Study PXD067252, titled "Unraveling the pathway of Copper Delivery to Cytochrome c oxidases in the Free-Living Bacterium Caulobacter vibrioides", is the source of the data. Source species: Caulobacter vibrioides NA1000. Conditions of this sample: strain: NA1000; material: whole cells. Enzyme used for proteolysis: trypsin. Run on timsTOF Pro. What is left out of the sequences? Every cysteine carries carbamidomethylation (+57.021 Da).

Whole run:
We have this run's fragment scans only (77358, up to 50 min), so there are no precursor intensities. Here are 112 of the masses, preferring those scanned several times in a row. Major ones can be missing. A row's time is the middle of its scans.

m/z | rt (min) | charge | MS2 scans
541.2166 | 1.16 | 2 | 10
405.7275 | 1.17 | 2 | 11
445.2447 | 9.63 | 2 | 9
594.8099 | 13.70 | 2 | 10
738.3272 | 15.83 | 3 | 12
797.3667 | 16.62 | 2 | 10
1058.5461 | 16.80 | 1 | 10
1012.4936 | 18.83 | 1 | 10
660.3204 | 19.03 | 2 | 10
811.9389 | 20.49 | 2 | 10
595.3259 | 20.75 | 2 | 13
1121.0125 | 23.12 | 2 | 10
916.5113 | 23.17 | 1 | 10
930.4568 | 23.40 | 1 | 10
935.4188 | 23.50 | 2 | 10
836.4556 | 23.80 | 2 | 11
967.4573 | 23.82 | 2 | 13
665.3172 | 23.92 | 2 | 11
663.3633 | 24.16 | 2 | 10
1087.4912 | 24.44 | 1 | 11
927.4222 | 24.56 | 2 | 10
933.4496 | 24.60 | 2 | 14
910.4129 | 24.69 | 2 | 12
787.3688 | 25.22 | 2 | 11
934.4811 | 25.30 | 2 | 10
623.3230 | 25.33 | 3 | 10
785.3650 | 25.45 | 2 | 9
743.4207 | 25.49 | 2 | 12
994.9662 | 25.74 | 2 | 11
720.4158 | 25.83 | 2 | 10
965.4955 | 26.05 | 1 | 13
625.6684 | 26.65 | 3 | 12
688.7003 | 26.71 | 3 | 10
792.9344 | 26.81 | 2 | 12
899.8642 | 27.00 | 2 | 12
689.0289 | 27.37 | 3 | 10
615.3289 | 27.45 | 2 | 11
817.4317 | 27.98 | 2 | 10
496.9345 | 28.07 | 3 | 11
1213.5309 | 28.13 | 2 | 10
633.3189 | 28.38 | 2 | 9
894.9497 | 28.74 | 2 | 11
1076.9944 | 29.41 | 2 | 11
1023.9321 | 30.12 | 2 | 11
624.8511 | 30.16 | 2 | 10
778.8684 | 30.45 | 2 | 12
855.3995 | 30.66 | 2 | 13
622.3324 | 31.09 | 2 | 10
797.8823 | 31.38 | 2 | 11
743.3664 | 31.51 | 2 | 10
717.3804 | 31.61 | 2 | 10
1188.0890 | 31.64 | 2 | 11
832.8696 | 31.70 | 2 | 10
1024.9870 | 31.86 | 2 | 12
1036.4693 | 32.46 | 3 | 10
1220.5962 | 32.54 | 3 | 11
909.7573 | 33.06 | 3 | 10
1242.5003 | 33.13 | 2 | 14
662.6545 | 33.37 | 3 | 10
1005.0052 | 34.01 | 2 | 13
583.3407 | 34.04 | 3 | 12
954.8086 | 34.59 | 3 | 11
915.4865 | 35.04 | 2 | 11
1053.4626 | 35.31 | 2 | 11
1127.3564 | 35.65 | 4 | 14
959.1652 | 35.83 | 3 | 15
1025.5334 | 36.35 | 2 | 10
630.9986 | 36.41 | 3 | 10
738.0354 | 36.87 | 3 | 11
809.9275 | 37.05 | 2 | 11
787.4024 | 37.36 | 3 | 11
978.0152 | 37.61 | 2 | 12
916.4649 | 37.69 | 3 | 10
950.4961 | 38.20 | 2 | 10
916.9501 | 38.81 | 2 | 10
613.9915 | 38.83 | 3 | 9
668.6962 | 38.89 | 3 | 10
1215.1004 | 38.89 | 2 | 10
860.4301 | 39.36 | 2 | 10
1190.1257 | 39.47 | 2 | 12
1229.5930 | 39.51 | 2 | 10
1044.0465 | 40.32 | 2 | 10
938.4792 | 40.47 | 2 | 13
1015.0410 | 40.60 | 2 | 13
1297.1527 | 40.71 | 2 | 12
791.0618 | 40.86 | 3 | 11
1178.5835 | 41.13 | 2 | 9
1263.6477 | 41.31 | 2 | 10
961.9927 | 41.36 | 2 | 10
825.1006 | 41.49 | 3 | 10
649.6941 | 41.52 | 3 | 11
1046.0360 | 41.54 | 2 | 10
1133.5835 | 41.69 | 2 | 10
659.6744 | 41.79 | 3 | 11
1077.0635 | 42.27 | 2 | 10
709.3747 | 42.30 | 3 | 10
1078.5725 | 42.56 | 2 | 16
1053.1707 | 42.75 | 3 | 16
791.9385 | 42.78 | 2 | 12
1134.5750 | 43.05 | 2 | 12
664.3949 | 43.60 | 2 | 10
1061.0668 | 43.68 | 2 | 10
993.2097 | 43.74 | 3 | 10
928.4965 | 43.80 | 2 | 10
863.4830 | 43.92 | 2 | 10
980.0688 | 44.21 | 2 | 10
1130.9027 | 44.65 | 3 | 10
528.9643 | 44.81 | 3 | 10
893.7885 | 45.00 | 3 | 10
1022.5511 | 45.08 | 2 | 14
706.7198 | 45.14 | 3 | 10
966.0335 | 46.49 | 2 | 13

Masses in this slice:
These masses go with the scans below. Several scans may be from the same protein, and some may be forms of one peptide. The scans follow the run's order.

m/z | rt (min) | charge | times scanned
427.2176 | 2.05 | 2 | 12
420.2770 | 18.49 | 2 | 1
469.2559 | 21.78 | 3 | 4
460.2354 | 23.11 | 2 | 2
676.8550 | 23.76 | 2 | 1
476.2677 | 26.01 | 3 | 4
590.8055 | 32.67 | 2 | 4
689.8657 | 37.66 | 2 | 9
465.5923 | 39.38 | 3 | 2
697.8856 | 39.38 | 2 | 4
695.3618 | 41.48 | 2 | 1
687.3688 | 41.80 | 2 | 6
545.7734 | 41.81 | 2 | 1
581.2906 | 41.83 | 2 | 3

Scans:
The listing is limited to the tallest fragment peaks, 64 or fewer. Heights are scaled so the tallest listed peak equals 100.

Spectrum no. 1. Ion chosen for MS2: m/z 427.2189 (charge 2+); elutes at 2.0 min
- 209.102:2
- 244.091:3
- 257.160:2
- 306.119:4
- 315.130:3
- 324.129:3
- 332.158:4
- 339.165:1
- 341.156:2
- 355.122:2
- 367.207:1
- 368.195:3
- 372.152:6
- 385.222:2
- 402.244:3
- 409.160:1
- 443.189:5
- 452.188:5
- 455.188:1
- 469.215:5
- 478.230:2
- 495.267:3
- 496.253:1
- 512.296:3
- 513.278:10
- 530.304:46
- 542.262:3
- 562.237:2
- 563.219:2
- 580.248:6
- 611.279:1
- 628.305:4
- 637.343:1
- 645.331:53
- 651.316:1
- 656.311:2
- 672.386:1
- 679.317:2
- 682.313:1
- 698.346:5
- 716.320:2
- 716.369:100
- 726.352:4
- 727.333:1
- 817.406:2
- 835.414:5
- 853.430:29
Plausible peptides:
1) HADQQVR (99%)
Interpreted peaks:
b2	209.102
int(DQ)	244.091
y2-NH3	257.160
b3-H2O	306.119
int(ADQ)	315.130
b3	324.129
int(DQQ)	372.152
y3-NH3	385.222
y3	402.244
int(ADQQ)	443.189
b4	452.188
y4-H2O	512.296
y4-NH3	513.278
y4	530.304
b5-H2O	562.237
b5-NH3	563.219
b5	580.248
y5-NH3	628.305
y5	645.331
a6	651.316
b6	679.317
y6	716.369
p	853.430

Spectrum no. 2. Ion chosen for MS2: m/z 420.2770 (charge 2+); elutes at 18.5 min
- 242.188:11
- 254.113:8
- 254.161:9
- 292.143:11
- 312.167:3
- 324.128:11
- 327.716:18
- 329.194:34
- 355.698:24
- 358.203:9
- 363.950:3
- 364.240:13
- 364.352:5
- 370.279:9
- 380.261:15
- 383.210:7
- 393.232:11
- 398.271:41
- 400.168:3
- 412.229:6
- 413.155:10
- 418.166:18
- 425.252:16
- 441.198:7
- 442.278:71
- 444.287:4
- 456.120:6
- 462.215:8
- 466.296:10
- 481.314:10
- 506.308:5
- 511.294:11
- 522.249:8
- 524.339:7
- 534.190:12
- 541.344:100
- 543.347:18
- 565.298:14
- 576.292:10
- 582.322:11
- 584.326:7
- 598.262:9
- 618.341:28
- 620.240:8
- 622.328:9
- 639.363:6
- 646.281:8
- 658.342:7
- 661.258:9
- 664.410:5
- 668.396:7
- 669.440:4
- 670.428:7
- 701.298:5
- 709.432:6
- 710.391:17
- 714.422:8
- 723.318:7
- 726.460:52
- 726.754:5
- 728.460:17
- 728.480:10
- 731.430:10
Plausible peptides:
1) LGKVLGPR (99%)
Interpreted peaks:
y2-H2O	254.161
y3-NH3	312.167
y3	329.194
a4	370.279
b4-H2O	380.261
b4	398.271
y4-NH3	425.252
y4	442.278
y5	541.344
y6	669.440
y7-NH3	709.432
y7	726.460

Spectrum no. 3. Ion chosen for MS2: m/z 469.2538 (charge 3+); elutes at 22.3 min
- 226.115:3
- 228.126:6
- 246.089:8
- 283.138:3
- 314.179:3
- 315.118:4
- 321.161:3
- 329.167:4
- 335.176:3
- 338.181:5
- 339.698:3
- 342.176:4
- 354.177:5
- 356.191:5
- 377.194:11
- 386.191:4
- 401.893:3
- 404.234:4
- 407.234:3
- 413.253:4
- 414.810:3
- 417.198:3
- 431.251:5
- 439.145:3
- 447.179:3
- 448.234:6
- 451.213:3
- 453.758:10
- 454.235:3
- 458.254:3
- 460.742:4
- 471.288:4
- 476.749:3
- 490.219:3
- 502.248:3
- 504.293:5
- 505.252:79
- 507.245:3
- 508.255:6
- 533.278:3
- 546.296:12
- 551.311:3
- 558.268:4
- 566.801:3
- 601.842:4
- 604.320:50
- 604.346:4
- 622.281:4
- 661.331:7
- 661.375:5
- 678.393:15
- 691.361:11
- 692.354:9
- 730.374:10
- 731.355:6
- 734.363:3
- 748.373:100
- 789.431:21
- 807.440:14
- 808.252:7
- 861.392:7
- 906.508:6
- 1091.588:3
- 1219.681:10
Plausible peptides:
1) DAKGGAVEFRVEK (90%)
Interpreted peaks:
y5++	339.698
b4-H2O	354.177
y11+++	407.234
y7++	453.758
y10++	546.296
y5-NH3	661.375
y5	678.393
y6-H2O	789.431
y6	807.440
y7	906.508
y10	1091.588
y11	1219.681
Looks chimeric with: GMGSVGAMAR, charge 2, m/z 468.72; its peaks: y3 377.194, y4 448.234, y5 505.252, y7 691.361

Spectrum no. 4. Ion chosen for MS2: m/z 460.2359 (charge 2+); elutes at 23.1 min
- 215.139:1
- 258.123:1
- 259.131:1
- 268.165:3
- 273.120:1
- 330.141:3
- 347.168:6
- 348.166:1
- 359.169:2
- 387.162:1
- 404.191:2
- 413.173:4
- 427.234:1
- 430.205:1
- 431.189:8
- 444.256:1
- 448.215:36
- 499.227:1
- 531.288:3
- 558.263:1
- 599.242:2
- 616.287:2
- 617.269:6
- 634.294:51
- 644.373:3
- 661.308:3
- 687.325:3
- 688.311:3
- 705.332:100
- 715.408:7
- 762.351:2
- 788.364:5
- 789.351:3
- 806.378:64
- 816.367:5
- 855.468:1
Plausible peptides:
1) ITAWTGDR (99%)
Interpreted peaks:
b2	215.139
int(AW)	258.123
b3-H2O	268.165
y2-NH3	273.120
y3-NH3	330.141
y3	347.168
int(TAW)	359.169
y4-H2O	430.205
y4-NH3	431.189
y4	448.215
y5-H2O	616.287
y5-NH3	617.269
y5	634.294
y6-H2O	687.325
y6-NH3	688.311
y6	705.332
y7-H2O	788.364
y7-NH3	789.351
y7	806.378

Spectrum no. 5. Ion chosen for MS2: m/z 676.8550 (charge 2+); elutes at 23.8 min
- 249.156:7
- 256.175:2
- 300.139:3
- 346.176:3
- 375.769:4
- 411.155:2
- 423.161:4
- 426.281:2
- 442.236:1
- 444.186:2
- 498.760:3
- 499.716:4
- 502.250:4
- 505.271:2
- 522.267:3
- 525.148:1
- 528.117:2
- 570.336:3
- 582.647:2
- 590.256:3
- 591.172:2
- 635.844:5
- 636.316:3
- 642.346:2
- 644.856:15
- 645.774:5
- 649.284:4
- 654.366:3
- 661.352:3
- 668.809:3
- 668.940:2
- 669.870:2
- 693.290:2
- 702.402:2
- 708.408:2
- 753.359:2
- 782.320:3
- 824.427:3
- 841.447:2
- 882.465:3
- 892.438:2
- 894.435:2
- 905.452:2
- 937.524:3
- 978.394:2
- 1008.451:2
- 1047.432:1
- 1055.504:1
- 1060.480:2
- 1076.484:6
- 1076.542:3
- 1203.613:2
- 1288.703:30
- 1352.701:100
Plausible peptides:
1) RVGLSSTM(ox)GPGFK (90%)
Interpreted peaks:
b2	256.175
b4	426.281
y5	505.271
p-CH4SO++	644.856
y7	753.359
b9-CH4SO	841.447
b9	905.452
p	1352.701

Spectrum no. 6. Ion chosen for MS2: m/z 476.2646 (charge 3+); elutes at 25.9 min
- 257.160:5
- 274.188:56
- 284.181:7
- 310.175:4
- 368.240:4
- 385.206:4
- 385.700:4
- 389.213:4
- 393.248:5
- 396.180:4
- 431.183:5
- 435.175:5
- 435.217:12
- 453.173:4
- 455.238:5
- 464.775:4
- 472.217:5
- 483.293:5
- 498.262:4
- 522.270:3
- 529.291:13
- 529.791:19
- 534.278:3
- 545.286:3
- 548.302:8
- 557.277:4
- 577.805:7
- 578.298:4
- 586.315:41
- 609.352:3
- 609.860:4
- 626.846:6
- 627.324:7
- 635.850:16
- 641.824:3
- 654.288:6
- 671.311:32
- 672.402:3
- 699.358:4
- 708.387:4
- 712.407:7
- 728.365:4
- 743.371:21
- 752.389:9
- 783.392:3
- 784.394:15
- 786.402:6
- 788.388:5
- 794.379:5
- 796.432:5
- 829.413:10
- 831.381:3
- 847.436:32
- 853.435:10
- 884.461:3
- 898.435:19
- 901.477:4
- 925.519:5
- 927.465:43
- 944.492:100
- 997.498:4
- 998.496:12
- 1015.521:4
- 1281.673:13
Plausible peptides:
1) GVVNLPSGTGRDVR (99%)
Interpreted peaks:
y2-NH3	257.160
y2	274.188
y3	389.213
b5	483.293
y10++	529.291
y11-NH3++	577.805
y11++	586.315
b13++	626.846
y12-NH3++	627.324
y12++	635.850
y7-NH3	743.371
y8	847.436
y9-NH3	927.465
y9	944.492

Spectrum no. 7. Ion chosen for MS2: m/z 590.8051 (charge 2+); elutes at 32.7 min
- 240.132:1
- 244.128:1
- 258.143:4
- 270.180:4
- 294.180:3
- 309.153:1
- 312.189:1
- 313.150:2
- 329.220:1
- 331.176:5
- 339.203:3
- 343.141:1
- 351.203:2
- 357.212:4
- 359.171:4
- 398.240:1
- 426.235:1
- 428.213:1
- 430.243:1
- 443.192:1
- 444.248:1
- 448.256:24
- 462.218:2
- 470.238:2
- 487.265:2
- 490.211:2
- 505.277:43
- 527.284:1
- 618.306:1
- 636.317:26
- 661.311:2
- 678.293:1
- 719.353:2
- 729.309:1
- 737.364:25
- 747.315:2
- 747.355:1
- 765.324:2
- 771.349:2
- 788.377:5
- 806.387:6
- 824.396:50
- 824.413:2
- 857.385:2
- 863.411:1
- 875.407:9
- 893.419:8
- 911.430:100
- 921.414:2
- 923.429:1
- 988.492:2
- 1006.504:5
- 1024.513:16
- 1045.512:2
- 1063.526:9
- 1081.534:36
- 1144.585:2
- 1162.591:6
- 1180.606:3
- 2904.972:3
Plausible peptides:
1) VGLSSTMGPGFK (99%)
Interpreted peaks:
int(GLS-H2O)	240.132
int(GLS)	258.143
b3	270.180
y2	294.180
a4	329.220
b4-H2O	339.203
int(MGPG)	343.141
y3	351.203
b4	357.212
int(GPGF)	359.171
b5-H2O	426.235
y4-H2O	430.243
b5	444.248
y4	448.256
y5	505.277
b6-H2O	527.284
y6	636.317
y7-H2O	719.353
y7	737.364
y8-H2O	806.387
y8	824.396
y9-H2O	893.419
y9	911.430
y10-H2O	1006.504
y10	1024.513
y11-H2O	1063.526
y11	1081.534
p	1180.606

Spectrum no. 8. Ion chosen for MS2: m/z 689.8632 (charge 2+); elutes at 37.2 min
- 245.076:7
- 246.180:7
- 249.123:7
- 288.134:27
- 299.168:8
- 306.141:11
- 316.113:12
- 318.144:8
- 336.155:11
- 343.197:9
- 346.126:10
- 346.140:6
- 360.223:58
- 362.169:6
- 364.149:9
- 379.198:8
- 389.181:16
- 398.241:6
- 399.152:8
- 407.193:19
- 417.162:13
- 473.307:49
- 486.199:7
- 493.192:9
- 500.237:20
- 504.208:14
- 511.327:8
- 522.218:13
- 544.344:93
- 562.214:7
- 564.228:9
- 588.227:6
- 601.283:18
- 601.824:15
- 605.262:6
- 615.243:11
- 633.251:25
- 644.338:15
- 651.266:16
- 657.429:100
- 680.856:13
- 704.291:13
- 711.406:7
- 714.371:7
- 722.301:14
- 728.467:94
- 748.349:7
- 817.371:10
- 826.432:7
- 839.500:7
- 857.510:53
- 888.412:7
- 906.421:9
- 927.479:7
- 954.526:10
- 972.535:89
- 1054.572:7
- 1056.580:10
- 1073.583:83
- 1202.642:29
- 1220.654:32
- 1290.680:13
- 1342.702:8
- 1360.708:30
Plausible peptides:
1) ASFTDEALAINVK (99%)
Interpreted peaks:
int(DE)	245.076
y2	246.180
int(FT)	249.123
b3-H2O	288.134
int(AIN)	299.168
int(DEA)	316.113
int(SFT-H2O)	318.144
int(SFT)	336.155
y3-NH3	343.197
int(TDE)	346.126
int(FTD-H2O)	346.140
y3	360.223
int(FTD)	364.149
a4	379.198
b4-H2O	389.181
int(AINV)	398.241
b4	407.193
int(TDEA)	417.162
y4	473.307
int(FTDE)	493.192
b5-H2O	504.208
b5	522.218
y5	544.344
y11-H2O++	601.824
b6-H2O	633.251
b6	651.266
y6	657.429
p-H2O++	680.856
b7-H2O	704.291
b7	722.301
y7	728.467
b8-H2O	817.371
y8-H2O	839.500
y8	857.510
b9-H2O	888.412
b9	906.421
y9-H2O	954.526
y9	972.535
y10	1073.583
y11-H2O	1202.642
y11	1220.654

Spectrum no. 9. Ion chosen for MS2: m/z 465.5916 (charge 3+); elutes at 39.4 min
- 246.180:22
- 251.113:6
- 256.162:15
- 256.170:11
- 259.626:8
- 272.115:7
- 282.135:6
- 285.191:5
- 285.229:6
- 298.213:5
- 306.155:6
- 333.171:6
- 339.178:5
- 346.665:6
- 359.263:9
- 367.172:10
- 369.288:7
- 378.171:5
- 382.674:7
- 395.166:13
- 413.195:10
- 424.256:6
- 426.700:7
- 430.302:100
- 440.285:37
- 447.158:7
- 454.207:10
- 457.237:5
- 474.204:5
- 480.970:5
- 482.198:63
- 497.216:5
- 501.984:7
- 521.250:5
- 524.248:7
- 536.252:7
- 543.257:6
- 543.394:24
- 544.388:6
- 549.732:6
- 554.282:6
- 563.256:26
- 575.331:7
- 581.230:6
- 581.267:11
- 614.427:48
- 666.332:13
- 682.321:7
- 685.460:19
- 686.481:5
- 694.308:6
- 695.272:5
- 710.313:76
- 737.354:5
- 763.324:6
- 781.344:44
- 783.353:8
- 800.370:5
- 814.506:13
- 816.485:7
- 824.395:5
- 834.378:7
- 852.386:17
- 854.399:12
Plausible peptides:
1) DAAHSVEAAIALVK (99%)
Interpreted peaks:
y2	246.180
b6-H2O++	282.135
int(IAL)	298.213
y3	359.263
a4	367.172
b4	395.166
b9++	426.700
y4	430.302
a5	454.207
b5	482.198
y5	543.394
b6-H2O	563.256
b6	581.267
y6	614.427
y7	685.460
b7	710.313
b8-H2O	763.324
b8	781.344
y8	814.506
b9-H2O	834.378
b9	852.386

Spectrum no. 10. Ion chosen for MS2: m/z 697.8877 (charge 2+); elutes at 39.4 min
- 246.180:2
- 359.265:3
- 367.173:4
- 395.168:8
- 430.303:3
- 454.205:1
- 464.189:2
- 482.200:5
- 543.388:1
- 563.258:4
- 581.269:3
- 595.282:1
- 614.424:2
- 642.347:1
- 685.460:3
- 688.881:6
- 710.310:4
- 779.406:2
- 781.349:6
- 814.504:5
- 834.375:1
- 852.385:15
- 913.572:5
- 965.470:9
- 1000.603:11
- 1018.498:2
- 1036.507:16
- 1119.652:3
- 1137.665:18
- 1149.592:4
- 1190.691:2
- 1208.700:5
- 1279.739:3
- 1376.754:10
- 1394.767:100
Same neutral mass as scan 9, at another charge and at about the same time. Recurring here: that scan's b9, y2, y3, y4, y5, y6, y7 and y8.
Plausible peptides:
1) DAAHSVEAAIALVK (99%)
Interpreted peaks:
y2	246.180
y3	359.265
a4	367.173
b4	395.168
y4	430.303
a5	454.205
b5-H2O	464.189
b5	482.200
y5	543.388
b6-H2O	563.258
b6	581.269
y6	614.424
y7	685.460
p-H2O++	688.881
b7	710.310
b8	781.349
y8	814.504
b9-H2O	834.375
b9	852.385
y9	913.572
b10	965.470
y10	1000.603
b11-H2O	1018.498
b11	1036.507
y11-H2O	1119.652
y11	1137.665
b12	1149.592
y12-H2O	1190.691
y12	1208.700
y13	1279.739
p	1394.767

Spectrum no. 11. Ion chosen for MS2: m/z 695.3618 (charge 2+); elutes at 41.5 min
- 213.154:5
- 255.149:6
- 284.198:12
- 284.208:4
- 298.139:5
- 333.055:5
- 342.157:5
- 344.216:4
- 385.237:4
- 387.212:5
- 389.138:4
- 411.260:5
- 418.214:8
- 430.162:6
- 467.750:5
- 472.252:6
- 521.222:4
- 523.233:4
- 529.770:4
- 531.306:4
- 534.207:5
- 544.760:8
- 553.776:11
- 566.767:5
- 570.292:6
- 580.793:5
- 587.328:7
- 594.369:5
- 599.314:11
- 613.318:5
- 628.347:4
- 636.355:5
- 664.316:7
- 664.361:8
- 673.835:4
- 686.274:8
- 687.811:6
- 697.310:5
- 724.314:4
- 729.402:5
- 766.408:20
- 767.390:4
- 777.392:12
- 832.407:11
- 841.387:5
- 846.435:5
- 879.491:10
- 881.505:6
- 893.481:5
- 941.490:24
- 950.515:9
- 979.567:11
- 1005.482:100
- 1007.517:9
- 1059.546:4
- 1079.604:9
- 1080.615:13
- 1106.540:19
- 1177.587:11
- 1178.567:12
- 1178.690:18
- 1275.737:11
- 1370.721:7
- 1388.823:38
Plausible peptides:
1) VIATPDM(ox)MALVGR (45%)
2) VIATPDMM(ox)ALVGR (45%)
The peaks do not settle the modification site.
Interpreted peaks for the first candidate:
b3	284.198
b4	385.237
y10-H2O++	544.760
y10++	553.776
y9-CH4SO	941.490
y9	1005.482
y10	1106.540
y11	1177.587
Looks chimeric with: IPVTVLTGYLGAGK, charge 2, m/z 694.91; its peaks: b4 411.260, y8 766.408, y12 1178.690, y13 1275.737

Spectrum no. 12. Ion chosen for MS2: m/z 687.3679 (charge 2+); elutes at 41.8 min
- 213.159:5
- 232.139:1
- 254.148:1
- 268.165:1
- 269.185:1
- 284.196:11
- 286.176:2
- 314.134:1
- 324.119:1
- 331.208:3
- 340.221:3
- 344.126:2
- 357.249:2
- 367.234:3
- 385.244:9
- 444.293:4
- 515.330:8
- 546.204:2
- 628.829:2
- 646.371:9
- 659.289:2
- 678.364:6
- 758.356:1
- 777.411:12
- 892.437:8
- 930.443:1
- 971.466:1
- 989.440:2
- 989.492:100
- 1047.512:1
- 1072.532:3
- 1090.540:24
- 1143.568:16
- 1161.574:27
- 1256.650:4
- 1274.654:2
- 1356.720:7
Plausible peptides:
1) VIATPDMMALVGR (99%)
Interpreted peaks:
b2	213.159
y2	232.139
int(IAT-H2O)	268.165
b3	284.196
int(IAT)	286.176
int(TPD)	314.134
y3	331.208
int(PDM)	344.126
a4	357.249
b4-H2O	367.234
b4	385.244
y4	444.293
y5	515.330
int(PDMMA)	546.204
y12-H2O++	628.829
y6	646.371
int(PDMMAL)	659.289
p-H2O++	678.364
y7	777.411
y8	892.437
b9	930.443
y9	989.492
y10-H2O	1072.532
y10	1090.540
y11-H2O	1143.568
y11	1161.574
y12-H2O	1256.650
y12	1274.654

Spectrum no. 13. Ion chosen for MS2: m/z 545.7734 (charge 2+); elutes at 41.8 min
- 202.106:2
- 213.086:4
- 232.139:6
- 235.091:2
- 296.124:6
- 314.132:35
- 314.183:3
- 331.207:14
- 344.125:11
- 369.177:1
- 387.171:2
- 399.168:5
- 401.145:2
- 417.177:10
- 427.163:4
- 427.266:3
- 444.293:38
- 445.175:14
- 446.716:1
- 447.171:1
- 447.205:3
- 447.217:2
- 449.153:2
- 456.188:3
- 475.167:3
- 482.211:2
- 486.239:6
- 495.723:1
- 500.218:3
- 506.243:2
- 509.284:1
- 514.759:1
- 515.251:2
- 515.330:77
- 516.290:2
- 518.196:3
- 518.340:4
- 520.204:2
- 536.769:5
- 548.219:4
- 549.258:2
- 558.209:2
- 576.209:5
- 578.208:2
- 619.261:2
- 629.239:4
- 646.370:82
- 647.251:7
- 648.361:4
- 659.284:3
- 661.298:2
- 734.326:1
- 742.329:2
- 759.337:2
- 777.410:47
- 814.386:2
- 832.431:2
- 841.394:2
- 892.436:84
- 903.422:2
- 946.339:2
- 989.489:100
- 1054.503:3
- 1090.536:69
Compared with scan 12, the neutral mass is about 283.19 Da lighter. The peaks in common include scan 12's y2, y3, y4, y5, y6, y7, y8 and y9. Moved by the same mass: that scan's b9 to 647.251 (b6 here).
Plausible peptides:
1) TPDMMALVGR (99%)
Interpreted peaks:
int(PD)	213.086
y2	232.139
b3-H2O	296.124
b3	314.132
y3-NH3	314.183
y3	331.207
int(PDM)	344.125
a4	417.177
b4-H2O	427.163
y4-NH3	427.266
y4	444.293
b4	445.175
int(MMAL)	447.205
int(DMMA)	449.153
int(PDMM)	475.167
y9-H2O++	486.239
y5	515.330
p-H2O++	536.769
a5	548.219
b5-H2O	558.209
b5	576.209
a6	619.261
b6-H2O	629.239
y6	646.370
b6	647.251
int(PDMMAL)	659.284
b7-H2O	742.329
y7	777.410
b8-H2O	841.394
y8	892.436
y9	989.489
p	1090.536

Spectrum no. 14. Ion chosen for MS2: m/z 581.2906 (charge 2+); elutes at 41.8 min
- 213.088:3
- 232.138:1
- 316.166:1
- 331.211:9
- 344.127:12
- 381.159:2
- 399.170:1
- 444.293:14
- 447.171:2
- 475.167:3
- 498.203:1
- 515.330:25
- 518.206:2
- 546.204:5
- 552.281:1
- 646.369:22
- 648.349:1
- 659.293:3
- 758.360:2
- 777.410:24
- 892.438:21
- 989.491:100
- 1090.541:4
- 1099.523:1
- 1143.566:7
Relative to scan 13, this peptide measures about 71.03 Da heavier. The peaks in common include scan 13's y2, y3, y4, y5, y6, y7, y8 and y9.
Plausible peptides:
1) ATPDMMALVGR (99%)
Interpreted peaks:
int(PD)	213.088
y2	232.138
int(MAL)	316.166
y3	331.211
int(PDM)	344.127
y4	444.293
int(PDMM)	475.167
b5-H2O	498.203
y5	515.330
int(PDMMA)	546.204
y6	646.369
int(PDMMAL)	659.293
y7	777.410
y8	892.438
y9	989.491
y10	1090.541

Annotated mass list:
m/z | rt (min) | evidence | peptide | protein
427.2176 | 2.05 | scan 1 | HADQQVR | rplA
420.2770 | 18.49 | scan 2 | LGKVLGPR | rplA
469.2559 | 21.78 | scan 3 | DAKGGAVEFRVEK | rplA
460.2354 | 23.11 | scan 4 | ITAWTGDR | rplA
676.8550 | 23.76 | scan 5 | RVGLSSTM(ox)GPGFK | rplA
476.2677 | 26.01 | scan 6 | GVVNLPSGTGRDVR | rplA
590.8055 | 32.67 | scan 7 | VGLSSTMGPGFK | rplA
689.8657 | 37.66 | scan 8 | ASFTDEALAINVK | rplA
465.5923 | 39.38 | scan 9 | DAAHSVEAAIALVK | rplA
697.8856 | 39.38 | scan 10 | DAAHSVEAAIALVK | rplA
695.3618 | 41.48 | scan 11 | VIATPDM(ox)MALVGR (site uncertain) | rplA
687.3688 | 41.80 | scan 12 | VIATPDMMALVGR | rplA
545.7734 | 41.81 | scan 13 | TPDMMALVGR | rplA
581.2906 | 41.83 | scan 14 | ATPDMMALVGR | rplA

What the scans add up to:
- Scans 1, 2, 3, 4, 5, 6, 7, 8, 9, 10, 11, 12, 13 and 14: 12 peptides of Large ribosomal subunit protein uL1 (rplA, B8H0P3). These scans cover residues 8-29, 52-72, 112-132, 153-165, 176-188 and 209-221 of its 229 residues.